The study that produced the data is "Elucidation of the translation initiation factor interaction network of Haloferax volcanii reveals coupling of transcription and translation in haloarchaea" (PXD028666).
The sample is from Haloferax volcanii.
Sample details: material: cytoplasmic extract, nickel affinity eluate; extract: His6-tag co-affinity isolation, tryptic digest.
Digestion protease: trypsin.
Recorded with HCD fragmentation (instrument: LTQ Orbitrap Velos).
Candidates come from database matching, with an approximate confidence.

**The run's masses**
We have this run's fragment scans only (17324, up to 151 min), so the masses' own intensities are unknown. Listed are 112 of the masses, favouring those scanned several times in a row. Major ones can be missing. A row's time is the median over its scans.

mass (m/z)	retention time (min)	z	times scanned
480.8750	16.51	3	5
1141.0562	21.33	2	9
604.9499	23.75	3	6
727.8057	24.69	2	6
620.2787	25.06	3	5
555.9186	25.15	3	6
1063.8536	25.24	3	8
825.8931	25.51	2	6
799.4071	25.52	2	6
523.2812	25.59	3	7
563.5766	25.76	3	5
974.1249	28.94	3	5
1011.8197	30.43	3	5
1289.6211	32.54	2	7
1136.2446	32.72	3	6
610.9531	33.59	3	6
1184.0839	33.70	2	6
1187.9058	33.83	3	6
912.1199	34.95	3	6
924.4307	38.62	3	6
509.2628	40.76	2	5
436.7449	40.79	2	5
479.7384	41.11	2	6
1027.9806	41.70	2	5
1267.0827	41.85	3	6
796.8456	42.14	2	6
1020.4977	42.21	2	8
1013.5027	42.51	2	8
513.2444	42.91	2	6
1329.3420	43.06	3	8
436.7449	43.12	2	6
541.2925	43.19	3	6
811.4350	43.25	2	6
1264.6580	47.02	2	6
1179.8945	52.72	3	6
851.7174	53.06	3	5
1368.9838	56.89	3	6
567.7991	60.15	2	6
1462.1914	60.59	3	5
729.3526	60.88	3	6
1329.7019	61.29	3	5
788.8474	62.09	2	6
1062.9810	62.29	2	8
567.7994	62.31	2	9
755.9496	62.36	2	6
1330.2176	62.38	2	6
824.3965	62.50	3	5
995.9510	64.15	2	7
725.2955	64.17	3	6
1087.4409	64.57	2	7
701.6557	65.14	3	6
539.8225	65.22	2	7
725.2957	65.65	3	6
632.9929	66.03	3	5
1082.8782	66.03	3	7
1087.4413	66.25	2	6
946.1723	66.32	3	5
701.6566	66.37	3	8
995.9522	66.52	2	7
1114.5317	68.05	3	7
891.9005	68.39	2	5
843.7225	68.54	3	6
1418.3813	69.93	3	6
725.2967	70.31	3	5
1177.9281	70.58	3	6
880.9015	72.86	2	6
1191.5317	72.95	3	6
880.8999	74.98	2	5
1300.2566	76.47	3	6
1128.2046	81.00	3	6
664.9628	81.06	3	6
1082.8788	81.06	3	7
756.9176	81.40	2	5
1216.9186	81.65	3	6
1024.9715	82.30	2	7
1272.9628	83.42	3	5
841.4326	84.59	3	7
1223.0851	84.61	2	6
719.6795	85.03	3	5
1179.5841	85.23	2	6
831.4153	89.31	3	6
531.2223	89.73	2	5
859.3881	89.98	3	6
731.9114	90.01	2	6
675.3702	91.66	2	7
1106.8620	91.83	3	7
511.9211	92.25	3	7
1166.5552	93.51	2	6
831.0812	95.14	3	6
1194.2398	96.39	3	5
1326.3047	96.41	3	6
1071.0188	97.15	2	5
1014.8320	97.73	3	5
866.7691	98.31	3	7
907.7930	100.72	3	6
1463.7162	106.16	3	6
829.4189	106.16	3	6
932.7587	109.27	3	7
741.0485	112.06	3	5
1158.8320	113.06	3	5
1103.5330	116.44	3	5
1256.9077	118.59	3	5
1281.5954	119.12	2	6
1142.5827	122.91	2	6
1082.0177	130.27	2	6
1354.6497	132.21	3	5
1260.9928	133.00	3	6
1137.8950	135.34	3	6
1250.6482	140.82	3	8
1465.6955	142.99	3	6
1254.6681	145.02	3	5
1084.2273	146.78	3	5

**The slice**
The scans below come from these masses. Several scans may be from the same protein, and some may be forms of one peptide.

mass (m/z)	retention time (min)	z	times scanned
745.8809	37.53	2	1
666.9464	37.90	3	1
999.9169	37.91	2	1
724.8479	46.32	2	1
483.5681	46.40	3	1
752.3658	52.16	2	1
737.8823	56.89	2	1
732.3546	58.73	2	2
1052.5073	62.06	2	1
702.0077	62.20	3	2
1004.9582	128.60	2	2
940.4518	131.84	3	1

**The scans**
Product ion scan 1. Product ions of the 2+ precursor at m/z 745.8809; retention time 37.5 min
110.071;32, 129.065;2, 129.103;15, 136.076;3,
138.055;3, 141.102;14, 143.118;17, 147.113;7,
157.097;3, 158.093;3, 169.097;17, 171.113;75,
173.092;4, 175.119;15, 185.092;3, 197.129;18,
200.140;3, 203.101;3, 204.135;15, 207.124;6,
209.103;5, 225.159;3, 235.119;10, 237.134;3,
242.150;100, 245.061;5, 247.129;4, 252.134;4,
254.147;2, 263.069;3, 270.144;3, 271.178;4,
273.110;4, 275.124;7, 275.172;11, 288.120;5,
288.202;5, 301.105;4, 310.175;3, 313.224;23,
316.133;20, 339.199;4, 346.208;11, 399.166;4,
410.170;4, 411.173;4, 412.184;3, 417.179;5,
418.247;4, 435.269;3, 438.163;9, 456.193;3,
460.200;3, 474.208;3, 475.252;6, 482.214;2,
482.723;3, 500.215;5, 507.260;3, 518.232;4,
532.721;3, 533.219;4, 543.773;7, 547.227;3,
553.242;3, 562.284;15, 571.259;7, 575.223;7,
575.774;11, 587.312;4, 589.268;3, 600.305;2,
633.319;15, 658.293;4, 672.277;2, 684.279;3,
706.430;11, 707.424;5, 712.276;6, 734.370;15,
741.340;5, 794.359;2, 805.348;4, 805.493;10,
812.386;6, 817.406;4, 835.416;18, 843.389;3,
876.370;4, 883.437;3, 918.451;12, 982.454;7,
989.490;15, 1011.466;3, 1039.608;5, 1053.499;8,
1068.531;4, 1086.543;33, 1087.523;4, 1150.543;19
Peaks accounted for: 129.065 = internal GA, 129.103 = y1-H2O, 141.102 = internal PA-CO, 143.118 = a2, 147.113 = y1, 169.097 = internal PA, 171.113 = b2, 173.092 = internal TA, 185.092 = internal TT-H2O, 197.129 = internal VP, 203.101 = internal TT, 204.135 = y2, 242.150 = b3, 275.172 = y3, 288.120 = internal ASE, 316.133 = internal PAM(ox), 346.208 = y4, 417.179 = internal PAM(ox)T, 475.252 = y5, 482.723 = y10-H2O++, 518.232 = internal PAM(ox)TT, 543.773 = y12-CH4SO++, 562.284 = y6, 575.774 = y12++, 589.268 = internal PAM(ox)TTA, 633.319 = y7, 734.370 = y8, 817.406 = y9-H2O, 835.416 = y9, 918.451 = y10-CH4SO, 982.454 = y10, 989.490 = y11-CH4SO, 1053.499 = y11, 1086.543 = y12-CH4SO, 1150.543 = y12
ID: LGAVPAM(ox)TTASEAAGK
Reliability: 0.99
Lower-ranked matches: none

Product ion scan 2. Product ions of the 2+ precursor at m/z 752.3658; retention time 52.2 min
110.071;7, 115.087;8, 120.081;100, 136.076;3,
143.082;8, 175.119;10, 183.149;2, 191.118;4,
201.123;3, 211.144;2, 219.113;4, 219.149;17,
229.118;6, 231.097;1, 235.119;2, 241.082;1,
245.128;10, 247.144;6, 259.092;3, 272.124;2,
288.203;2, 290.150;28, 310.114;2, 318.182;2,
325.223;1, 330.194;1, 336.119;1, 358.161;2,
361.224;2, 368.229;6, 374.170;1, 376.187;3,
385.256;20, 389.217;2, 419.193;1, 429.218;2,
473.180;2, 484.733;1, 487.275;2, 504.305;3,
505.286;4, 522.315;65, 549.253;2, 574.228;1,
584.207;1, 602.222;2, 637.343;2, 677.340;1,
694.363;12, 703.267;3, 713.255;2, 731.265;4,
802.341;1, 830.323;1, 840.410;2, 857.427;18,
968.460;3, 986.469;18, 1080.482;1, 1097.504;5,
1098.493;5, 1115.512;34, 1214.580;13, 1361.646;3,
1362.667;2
Peaks accounted for: 110.071 = Imm-H, 115.087 = a2, 120.081 = Imm-F, 136.076 = Imm-Y, 143.082 = b2, 175.119 = y1, 183.149 = internal PI-CO, 191.118 = internal AF-CO, 201.123 = internal VE-CO, 211.144 = internal PI, 219.113 = internal AF, 219.149 = internal FV-CO, 229.118 = internal VE, 231.097 = internal EE-CO, 235.119 = internal HP, 241.082 = internal EE-H2O, 247.144 = internal FV, 259.092 = internal EE, 288.203 = y2, 290.150 = b3, 310.114 = internal GDH, 318.182 = internal AFV, 336.119 = internal YGD, 358.161 = internal VEE, 361.224 = a4, 368.229 = y3-NH3, 376.187 = internal FVE, 385.256 = y3, 389.217 = b4, 429.218 = y7++, 473.180 = internal YGDH, 484.733 = y8-H2O++, 504.305 = y4-H2O, 505.286 = y4-NH3, 522.315 = y4, 549.253 = y9-H2O++, 637.343 = y5, 677.340 = y6-NH3, 694.363 = y6, 857.427 = y7, 968.460 = y8-H2O, 986.469 = y8, 1097.504 = y9-H2O, 1098.493 = y9-NH3, 1115.512 = y9, 1214.580 = y10, 1361.646 = y11
ID: AAFVEEYGDHPIR
Reliability: 0.99
Lower-ranked matches: none

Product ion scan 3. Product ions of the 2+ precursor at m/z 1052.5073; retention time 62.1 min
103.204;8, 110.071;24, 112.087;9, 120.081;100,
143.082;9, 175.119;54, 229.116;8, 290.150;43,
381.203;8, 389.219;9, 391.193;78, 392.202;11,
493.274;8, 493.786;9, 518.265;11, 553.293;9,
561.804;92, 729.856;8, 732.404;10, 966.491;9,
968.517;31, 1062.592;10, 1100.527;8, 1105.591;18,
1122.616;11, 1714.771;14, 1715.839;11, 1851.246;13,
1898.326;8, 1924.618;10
Relative to scan 2, this peptide measures about 600.28 Da heavier. The peaks in common include scan 2's b2, b3, b4 and y1.
Peaks accounted for: 110.071 = Imm-H, 112.087 = Imm-R-NH3, 120.081 = Imm-F, 143.082 = b2, 175.119 = y1, 229.116 = internal VE, 290.150 = b3, 389.219 = b4, 391.193 = y3, 518.265 = b5, 553.293 = y9-NH3++, 561.804 = y9++, 968.517 = y8-NH3
ID: AAFVEEYGDHPIRLDSER
Reliability: 0.90
Lower-ranked matches: none

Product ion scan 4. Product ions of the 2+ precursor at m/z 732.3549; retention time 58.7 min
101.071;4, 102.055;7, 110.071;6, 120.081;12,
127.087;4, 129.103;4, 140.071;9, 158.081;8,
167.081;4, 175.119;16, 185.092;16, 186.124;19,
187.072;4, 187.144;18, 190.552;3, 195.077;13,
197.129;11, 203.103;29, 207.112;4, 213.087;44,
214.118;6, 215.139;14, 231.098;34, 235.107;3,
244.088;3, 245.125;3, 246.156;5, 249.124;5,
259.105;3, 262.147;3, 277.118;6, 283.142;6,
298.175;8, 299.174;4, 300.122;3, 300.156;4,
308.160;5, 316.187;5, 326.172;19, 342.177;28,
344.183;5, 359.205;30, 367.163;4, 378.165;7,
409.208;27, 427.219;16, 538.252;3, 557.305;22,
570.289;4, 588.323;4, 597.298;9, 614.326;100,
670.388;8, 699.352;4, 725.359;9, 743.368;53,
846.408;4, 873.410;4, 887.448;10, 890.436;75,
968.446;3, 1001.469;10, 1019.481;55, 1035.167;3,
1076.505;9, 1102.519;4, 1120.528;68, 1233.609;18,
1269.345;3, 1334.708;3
Peaks accounted for: 102.055 = a1, 120.081 = Imm-F, 167.081 = internal PS-H2O, 175.119 = y1, 185.092 = internal PS, 187.072 = internal EG, 187.144 = internal TL-CO, 197.129 = internal TL-H2O, 203.103 = a2, 213.087 = b2-H2O, 215.139 = internal TL, 231.098 = b2, 245.125 = y2-NH3, 249.124 = internal EF-CO, 277.118 = internal EF, 316.187 = a3, 326.172 = b3-H2O, 342.177 = y3-NH3, 344.183 = b3, 359.205 = y3, 378.165 = internal TEF, 427.219 = b4-H2O, 557.305 = y5, 597.298 = y6-NH3, 614.326 = y6, 725.359 = y7-H2O, 743.368 = y7, 873.410 = y8-NH3, 890.436 = y8, 1001.469 = y9-H2O, 1019.481 = y9, 1102.519 = y10-H2O, 1120.528 = y10, 1233.609 = y11
ID: ETLTEFEGPTPSR
Reliability: 0.99
Lower-ranked matches: none

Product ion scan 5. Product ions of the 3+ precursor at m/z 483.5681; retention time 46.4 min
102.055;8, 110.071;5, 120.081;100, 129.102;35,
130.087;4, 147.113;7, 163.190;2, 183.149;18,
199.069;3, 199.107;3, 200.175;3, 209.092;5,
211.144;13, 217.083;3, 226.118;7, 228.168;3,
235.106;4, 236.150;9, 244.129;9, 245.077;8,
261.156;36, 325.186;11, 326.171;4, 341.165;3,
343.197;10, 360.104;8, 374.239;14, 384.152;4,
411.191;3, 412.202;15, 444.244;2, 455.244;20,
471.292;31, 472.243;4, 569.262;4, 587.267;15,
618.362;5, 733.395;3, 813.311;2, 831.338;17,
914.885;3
Peaks accounted for: 102.055 = Imm-E, 120.081 = Imm-F, 129.102 = y1-H2O, 130.087 = y1-NH3, 147.113 = y1, 200.175 = a2, 211.144 = b2-NH3, 217.083 = internal DE-CO, 228.168 = b2, 236.150 = y4++, 244.129 = y2-NH3, 245.077 = internal DE, 261.156 = y2, 325.186 = b3-H2O, 326.171 = b3-NH3, 343.197 = b3, 360.104 = internal DED, 374.239 = y3, 444.244 = a4, 471.292 = y4, 472.243 = b4, 569.262 = b5-H2O, 587.267 = b5, 618.362 = y5, 831.338 = b7
ID: KVDEDEDFPLNK
Reliability: 0.99
Lower-ranked matches: none

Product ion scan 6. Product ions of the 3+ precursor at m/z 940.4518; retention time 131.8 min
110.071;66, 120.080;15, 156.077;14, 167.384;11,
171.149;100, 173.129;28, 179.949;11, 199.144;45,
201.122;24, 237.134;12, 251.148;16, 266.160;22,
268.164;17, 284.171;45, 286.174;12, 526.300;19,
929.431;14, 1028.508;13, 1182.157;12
Peaks accounted for: 110.071 = Imm-H, 120.080 = Imm-F, 171.149 = a2, 173.129 = internal SL-CO, 199.144 = b2, 201.122 = internal SL, 237.134 = internal HV, 251.148 = internal LH, 266.160 = y2-H2O, 268.164 = b3-H2O, 284.171 = y2, 286.174 = b3, 526.300 = y4
ID: VVSLSDIFEHVEGEEFDDFVELHK
Reliability: 0.60
Lower-ranked matches: none

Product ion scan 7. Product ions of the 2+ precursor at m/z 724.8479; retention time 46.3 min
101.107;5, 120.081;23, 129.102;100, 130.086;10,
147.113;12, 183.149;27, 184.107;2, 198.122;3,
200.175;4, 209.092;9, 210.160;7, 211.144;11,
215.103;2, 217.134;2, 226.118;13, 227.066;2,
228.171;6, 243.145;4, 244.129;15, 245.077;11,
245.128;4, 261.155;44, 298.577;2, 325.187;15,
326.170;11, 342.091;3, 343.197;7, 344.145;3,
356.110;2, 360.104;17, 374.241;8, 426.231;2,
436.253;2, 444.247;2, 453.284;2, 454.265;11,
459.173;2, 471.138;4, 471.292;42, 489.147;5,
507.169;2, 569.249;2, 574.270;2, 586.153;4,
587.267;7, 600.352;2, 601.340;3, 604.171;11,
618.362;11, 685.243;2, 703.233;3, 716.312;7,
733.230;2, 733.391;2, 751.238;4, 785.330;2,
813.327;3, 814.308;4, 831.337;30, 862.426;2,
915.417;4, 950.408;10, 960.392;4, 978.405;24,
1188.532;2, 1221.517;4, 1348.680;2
The same neutral mass as scan 5, at another charge and at about the same time. The peaks in common include that scan's b3, b5, b7, y1, y2, y3, y4 and y5.
Peaks accounted for: 101.107 = a1, 120.081 = Imm-F, 129.102 = y1-H2O, 130.086 = y1-NH3, 147.113 = y1, 200.175 = a2, 210.160 = b2-H2O, 211.144 = b2-NH3, 215.103 = internal VD, 217.134 = internal FP-CO, 227.066 = internal DE-H2O, 228.171 = b2, 243.145 = y2-H2O, 244.129 = y2-NH3, 245.077 = internal DE, 245.128 = internal FP, 261.155 = y2, 325.187 = b3-H2O, 326.170 = b3-NH3, 342.091 = internal DED-H2O, 343.197 = b3, 344.145 = internal VDE, 360.104 = internal DED, 374.241 = y3, 453.284 = y4-H2O, 454.265 = y4-NH3, 459.173 = internal VDED, 471.292 = y4, 489.147 = internal DEDE, 507.169 = internal DEDF, 587.267 = b5, 601.340 = y5-NH3, 618.362 = y5, 716.312 = b6, 733.391 = y6, 813.327 = b7-H2O, 814.308 = b7-NH3, 831.337 = b7, 862.426 = y7, 950.408 = a8, 960.392 = b8-H2O, 978.405 = b8, 1188.532 = b10, 1221.517 = y10
ID: KVDEDEDFPLNK
Reliability: 0.99
Lower-ranked matches: none

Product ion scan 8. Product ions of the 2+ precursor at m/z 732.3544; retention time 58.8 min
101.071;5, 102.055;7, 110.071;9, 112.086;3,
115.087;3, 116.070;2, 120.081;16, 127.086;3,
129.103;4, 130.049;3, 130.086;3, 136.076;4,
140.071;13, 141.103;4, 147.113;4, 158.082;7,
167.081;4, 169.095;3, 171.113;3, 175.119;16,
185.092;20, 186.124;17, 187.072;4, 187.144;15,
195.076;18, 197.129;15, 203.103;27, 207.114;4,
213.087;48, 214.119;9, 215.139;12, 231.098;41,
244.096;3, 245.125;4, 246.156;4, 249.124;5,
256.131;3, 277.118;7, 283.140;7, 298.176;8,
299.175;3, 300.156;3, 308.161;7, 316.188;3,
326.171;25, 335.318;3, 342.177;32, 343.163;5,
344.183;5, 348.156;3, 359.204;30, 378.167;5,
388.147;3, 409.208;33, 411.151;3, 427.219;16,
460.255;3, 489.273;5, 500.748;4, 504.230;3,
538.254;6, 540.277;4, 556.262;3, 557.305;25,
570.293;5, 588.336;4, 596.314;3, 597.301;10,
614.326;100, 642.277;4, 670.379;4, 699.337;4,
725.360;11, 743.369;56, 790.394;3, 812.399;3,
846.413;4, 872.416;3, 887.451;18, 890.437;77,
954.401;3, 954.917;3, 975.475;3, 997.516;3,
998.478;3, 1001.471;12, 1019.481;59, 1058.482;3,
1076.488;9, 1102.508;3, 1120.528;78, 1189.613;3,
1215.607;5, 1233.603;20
The same precursor as scan 4 and at about the same time. The peaks in common include that scan's y3, y5, y6, y7, y8, y9, y10 and y11.
Peaks accounted for: 102.055 = a1, 112.086 = Imm-R-NH3, 120.081 = Imm-F, 167.081 = internal PS-H2O, 175.119 = y1, 185.092 = internal PS, 187.072 = internal EG, 187.144 = internal TL-CO, 197.129 = internal TL-H2O, 203.103 = a2, 213.087 = b2-H2O, 215.139 = internal TL, 231.098 = b2, 245.125 = y2-NH3, 249.124 = internal EF-CO, 256.131 = internal GPT, 277.118 = internal EF, 316.188 = a3, 326.171 = b3-H2O, 342.177 = y3-NH3, 344.183 = b3, 359.204 = y3, 378.167 = internal TEF, 427.219 = b4-H2O, 460.255 = y4, 540.277 = y5-NH3, 556.262 = b5-H2O, 557.305 = y5, 596.314 = y6-H2O, 597.301 = y6-NH3, 614.326 = y6, 725.360 = y7-H2O, 743.369 = y7, 890.437 = y8, 1001.471 = y9-H2O, 1019.481 = y9, 1102.508 = y10-H2O, 1120.528 = y10, 1215.607 = y11-H2O, 1233.603 = y11
ID: ETLTEFEGPTPSR
Reliability: 0.99
Lower-ranked matches: none

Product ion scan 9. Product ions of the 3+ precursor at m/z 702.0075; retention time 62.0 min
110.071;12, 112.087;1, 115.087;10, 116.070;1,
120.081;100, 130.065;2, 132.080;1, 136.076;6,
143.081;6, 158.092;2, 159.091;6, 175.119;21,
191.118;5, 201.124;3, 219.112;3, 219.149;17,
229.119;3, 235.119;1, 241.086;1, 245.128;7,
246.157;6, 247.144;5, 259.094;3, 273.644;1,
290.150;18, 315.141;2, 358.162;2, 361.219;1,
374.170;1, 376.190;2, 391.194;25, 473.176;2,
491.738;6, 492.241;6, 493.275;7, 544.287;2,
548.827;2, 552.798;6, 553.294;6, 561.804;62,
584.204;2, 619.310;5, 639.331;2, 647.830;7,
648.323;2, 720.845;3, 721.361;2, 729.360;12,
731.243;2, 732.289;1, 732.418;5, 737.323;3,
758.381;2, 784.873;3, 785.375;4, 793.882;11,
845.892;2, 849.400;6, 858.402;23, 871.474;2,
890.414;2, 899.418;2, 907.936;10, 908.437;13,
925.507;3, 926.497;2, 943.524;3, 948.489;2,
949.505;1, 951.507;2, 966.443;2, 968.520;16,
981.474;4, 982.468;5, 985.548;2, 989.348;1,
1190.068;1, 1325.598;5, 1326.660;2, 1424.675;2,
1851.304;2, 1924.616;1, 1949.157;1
Same neutral mass as scan 3, in a different charge state and at about the same time. The peaks in common include that scan's b2, b3, y1, y3 and y9++.
Peaks accounted for: 110.071 = Imm-H, 112.087 = Imm-R-NH3, 115.087 = a2, 120.081 = Imm-F, 136.076 = Imm-Y, 143.081 = b2, 158.092 = y1-NH3, 175.119 = y1, 191.118 = internal AF-CO, 201.124 = internal VE-CO, 219.112 = internal AF, 219.149 = internal FV-CO, 229.119 = internal VE, 235.119 = internal HP, 247.144 = internal FV, 259.094 = internal EE, 290.150 = b3, 358.162 = internal VEE, 374.170 = y3-NH3, 376.190 = internal FVE, 391.194 = y3, 473.176 = internal YGDH, 493.275 = y8++, 552.798 = y9-H2O++, 553.294 = y9-NH3++, 561.804 = y9++, 619.310 = y5, 647.830 = y11++, 720.845 = y12-NH3++, 729.360 = y12++, 758.381 = y6-NH3, 784.873 = y13-H2O++, 785.375 = y13-NH3++, 793.882 = y13++, 849.400 = y14-H2O++, 858.402 = y14++, 899.418 = y15-NH3++, 907.936 = y15++, 908.437 = y15++ iso1, 968.520 = y8-NH3, 981.474 = y16++, 985.548 = y8
ID: AAFVEEYGDHPIRLDSER
Reliability: 0.99
Lower-ranked matches: none

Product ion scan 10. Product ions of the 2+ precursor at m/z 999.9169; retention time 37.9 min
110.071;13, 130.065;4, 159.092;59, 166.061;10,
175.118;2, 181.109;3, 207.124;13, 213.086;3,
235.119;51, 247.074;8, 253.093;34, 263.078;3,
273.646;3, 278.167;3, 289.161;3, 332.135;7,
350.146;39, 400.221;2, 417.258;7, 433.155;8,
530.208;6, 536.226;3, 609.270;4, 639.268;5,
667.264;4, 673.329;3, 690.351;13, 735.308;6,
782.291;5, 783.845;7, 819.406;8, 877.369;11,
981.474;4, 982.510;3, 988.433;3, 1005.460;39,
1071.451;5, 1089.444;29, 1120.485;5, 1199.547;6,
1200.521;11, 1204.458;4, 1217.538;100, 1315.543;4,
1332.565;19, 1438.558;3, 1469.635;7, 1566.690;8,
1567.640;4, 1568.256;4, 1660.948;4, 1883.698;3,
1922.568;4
Peaks accounted for: 110.071 = Imm-H, 159.092 = Imm-W, 207.124 = internal PH-CO, 213.086 = internal DP, 235.119 = internal PH, 247.074 = b2, 253.093 = internal HD, 350.146 = internal PHD, 417.258 = y4, 433.155 = b3, 530.208 = b4, 536.226 = internal DWPH, 609.270 = y12++, 639.268 = a5, 667.264 = b5, 673.329 = y7-NH3, 690.351 = y7, 735.308 = y14++, 782.291 = b6, 783.845 = y15++, 819.406 = y8, 988.433 = y10-NH3, 1005.460 = y10, 1120.485 = y11, 1200.521 = y12-NH3, 1217.538 = y12, 1315.543 = y13-NH3, 1332.565 = y13, 1469.635 = y14, 1566.690 = y15
ID: MDWPHDPDGEEGSEGGRK
Reliability: 0.99
Lower-ranked matches: none

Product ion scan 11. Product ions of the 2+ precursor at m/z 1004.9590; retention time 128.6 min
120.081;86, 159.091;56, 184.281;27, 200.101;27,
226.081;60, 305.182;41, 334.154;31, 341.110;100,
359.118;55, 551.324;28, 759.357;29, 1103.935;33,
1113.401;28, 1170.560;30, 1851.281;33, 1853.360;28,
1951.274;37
Peaks accounted for: 120.081 = Imm-F, 159.091 = Imm-W, 200.101 = internal AQ, 226.081 = b2-H2O, 305.182 = y3, 334.154 = internal FW, 341.110 = b3-H2O, 359.118 = b3, 551.324 = y5, 1170.560 = y11
ID: ENDFWFYEGAAQFVTGK
Reliability: 0.90
Lower-ranked matches: none

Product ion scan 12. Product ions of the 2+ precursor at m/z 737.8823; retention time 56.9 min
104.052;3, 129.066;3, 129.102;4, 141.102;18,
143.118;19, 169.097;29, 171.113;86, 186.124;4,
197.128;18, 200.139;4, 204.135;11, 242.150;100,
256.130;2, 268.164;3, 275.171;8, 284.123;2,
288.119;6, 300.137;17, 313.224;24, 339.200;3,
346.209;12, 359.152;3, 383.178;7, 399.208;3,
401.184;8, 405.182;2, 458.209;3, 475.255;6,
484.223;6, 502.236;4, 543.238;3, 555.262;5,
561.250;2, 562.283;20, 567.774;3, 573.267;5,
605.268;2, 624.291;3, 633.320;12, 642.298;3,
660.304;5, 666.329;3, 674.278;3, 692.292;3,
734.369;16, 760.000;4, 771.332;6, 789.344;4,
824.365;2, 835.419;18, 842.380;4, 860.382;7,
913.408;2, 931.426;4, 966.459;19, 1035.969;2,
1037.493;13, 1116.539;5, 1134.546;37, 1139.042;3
Compared with scan 1, this peptide measures about 16.00 Da lighter. Recurring here: that scan's y2, y3, y4, y5, y6, y7, y8 and y9. Moved by the same mass, divided by the ion's charge: that scan's y10 to 966.459, y11 to 1037.493, y12 to 1134.546, y12++ to 567.774.
Peaks accounted for: 104.052 = Imm-M, 129.066 = internal GA, 129.102 = y1-H2O, 141.102 = internal PA-CO, 143.118 = a2, 169.097 = internal PA, 171.113 = b2, 186.124 = y2-H2O, 197.128 = internal VP, 204.135 = y2, 242.150 = b3, 268.164 = internal AVP, 275.171 = y3, 288.119 = internal ASE, 300.137 = internal PAM, 339.200 = internal AVPA, 346.209 = y4, 399.208 = internal VPAM, 401.184 = internal PAMT, 405.182 = internal AMTT, 475.255 = y5, 502.236 = internal PAMTT, 562.283 = y6, 567.774 = y12++, 573.267 = internal PAMTTA, 633.320 = y7, 734.369 = y8, 835.419 = y9, 966.459 = y10, 1037.493 = y11, 1116.539 = y12-H2O, 1134.546 = y12
ID: LGAVPAMTTASEAAGK
Reliability: 0.99
Lower-ranked matches: none

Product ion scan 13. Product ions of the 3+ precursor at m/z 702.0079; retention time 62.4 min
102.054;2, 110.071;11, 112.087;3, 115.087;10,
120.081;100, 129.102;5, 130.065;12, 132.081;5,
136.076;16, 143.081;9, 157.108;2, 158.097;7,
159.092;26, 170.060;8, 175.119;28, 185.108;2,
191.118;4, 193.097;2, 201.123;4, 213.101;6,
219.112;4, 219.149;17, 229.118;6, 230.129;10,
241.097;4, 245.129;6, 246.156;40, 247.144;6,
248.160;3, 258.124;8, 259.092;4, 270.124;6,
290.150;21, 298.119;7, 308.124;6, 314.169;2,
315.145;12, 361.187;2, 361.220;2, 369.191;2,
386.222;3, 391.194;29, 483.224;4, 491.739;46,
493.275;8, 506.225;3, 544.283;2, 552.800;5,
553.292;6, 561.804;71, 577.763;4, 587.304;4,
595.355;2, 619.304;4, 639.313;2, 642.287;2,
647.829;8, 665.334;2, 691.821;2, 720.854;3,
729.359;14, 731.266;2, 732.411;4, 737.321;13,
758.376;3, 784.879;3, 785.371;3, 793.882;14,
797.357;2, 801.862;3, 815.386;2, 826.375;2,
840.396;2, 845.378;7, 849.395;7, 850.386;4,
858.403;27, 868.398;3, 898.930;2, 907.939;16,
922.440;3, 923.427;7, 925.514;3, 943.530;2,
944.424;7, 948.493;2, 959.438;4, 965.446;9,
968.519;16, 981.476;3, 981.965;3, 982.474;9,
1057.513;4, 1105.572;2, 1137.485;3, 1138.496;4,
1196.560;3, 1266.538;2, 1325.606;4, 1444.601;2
Same precursor as scan 9 and at about the same time. Shared peaks include that scan's y8++, y9++, y11++, y12++, y13++, y14++, y15++ and y16++.
Peaks accounted for: 102.054 = Imm-E, 110.071 = Imm-H, 112.087 = Imm-R-NH3, 115.087 = a2, 120.081 = Imm-F, 136.076 = Imm-Y, 143.081 = b2, 157.108 = y1-H2O, 175.119 = y1, 191.118 = internal AF-CO, 201.123 = internal VE-CO, 219.112 = internal AF, 219.149 = internal FV-CO, 229.118 = internal VE, 247.144 = internal FV, 259.092 = internal EE, 290.150 = b3, 391.194 = y3, 493.275 = y8++, 506.225 = y4, 552.800 = y9-H2O++, 553.292 = y9-NH3++, 561.804 = y9++, 595.355 = internal PIRLD, 619.304 = y5, 639.313 = y11-NH3++, 647.829 = y11++, 720.854 = y12-NH3++, 729.359 = y12++, 758.376 = y6-NH3, 784.879 = y13-H2O++, 785.371 = y13-NH3++, 793.882 = y13++, 849.395 = y14-H2O++, 858.403 = y14++, 898.930 = y15-H2O++, 907.939 = y15++, 965.446 = b17++, 968.519 = y8-NH3, 981.476 = y16++, 1105.572 = y9-NH3
ID: AAFVEEYGDHPIRLDSER
Reliability: 0.99
Lower-ranked matches: none

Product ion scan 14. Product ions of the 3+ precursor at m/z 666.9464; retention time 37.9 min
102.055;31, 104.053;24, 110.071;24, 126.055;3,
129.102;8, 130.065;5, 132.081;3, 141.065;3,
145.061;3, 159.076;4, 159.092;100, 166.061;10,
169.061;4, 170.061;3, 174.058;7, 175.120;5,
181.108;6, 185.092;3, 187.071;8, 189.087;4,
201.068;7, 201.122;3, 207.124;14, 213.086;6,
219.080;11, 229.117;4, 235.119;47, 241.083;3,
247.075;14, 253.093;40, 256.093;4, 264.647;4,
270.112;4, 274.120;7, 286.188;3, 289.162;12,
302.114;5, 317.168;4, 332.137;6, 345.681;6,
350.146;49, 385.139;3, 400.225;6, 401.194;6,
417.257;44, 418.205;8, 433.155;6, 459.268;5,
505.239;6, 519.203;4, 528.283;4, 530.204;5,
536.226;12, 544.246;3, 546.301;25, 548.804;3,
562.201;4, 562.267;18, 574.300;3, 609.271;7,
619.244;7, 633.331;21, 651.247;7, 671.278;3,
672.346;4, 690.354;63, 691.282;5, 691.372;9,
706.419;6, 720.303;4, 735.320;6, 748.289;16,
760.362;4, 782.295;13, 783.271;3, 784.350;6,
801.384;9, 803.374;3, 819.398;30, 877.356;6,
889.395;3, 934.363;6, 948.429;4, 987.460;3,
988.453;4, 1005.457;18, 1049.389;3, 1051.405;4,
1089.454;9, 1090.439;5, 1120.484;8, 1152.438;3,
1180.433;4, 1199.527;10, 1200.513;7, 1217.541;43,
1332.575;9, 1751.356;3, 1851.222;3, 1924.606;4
The same neutral mass as scan 10, at another charge and at about the same time. Shared peaks include scan 10's y7, y8, y10, y11, y12, y12++, y13 and y14++.
Peaks accounted for: 102.055 = Imm-E, 104.053 = Imm-M, 110.071 = Imm-H, 129.102 = y1-H2O, 145.061 = internal GS, 159.076 = internal GE-CO, 159.092 = Imm-W, 169.061 = internal GE-H2O, 185.092 = internal DP-CO, 187.071 = internal GE, 207.124 = internal PH-CO, 213.086 = internal DP, 219.080 = a2, 235.119 = internal PH, 247.075 = b2, 253.093 = internal HD, 264.647 = y5-H2O++, 274.120 = internal DW-CO, 286.188 = y2-NH3, 302.114 = internal DW, 317.168 = y6++, 345.681 = y7++, 350.146 = internal PHD, 385.139 = internal DPDG, 400.225 = y4-NH3, 401.194 = y8-H2O++, 417.257 = y4, 433.155 = b3, 528.283 = y5-H2O, 530.204 = b4, 536.226 = internal DWPH, 546.301 = y5, 609.271 = y12++, 619.244 = internal PHDPDG, 633.331 = y6, 672.346 = y7-H2O, 690.354 = y7, 735.320 = y14++, 782.295 = b6, 801.384 = y8-H2O, 819.398 = y8, 948.429 = y9, 987.460 = y10-H2O, 1005.457 = y10, 1051.405 = b9, 1120.484 = y11, 1152.438 = a10, 1180.433 = b10, 1199.527 = y12-H2O, 1200.513 = y12-NH3, 1217.541 = y12, 1332.575 = y13
ID: MDWPHDPDGEEGSEGGRK
Reliability: 0.99
Lower-ranked matches: none

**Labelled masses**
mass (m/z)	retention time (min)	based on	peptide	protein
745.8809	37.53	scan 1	LGAVPAM(ox)TTASEAAGK	cbiG
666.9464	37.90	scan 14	MDWPHDPDGEEGSEGGRK	Uncharacterized protein (A0A8T5CY16)
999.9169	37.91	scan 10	MDWPHDPDGEEGSEGGRK	Uncharacterized protein (A0A8T5CY16)
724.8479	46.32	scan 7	KVDEDEDFPLNK	Uncharacterized protein (A0A8T5CY16)
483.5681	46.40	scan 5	KVDEDEDFPLNK	Uncharacterized protein (A0A8T5CY16)
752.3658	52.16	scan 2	AAFVEEYGDHPIR	Uncharacterized protein (A0A8T5CY16)
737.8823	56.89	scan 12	LGAVPAMTTASEAAGK	cbiG
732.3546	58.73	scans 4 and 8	ETLTEFEGPTPSR	cbiG
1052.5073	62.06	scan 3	AAFVEEYGDHPIRLDSER	Uncharacterized protein (A0A8T5CY16)
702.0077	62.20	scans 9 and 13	AAFVEEYGDHPIRLDSER	Uncharacterized protein (A0A8T5CY16)
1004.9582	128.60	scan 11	ENDFWFYEGAAQFVTGK	Uncharacterized protein (A0A8T5CY16)
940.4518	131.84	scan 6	VVSLSDIFEHVEGEEFDDFVELHK (uncertain)	Uncharacterized protein (A0A8T5CY16), if the peptide is right

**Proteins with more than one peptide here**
- Scans 1, 4, 8 and 12: 2 peptides of Cobalt-precorrin 5A hydrolase (cbiG, A0A8T5CAB2). These scans cover residues 132-147 and 273-285 of its 326 residues.
- Scans 2, 3, 5, 7, 9, 10, 11, 13 and 14: 5 peptides of Uncharacterized protein (JK351_05140, A0A8T5CY16). These scans cover residues 1-18, 27-56 and 88-104 of its 106 residues. Scan 6 may belong here too.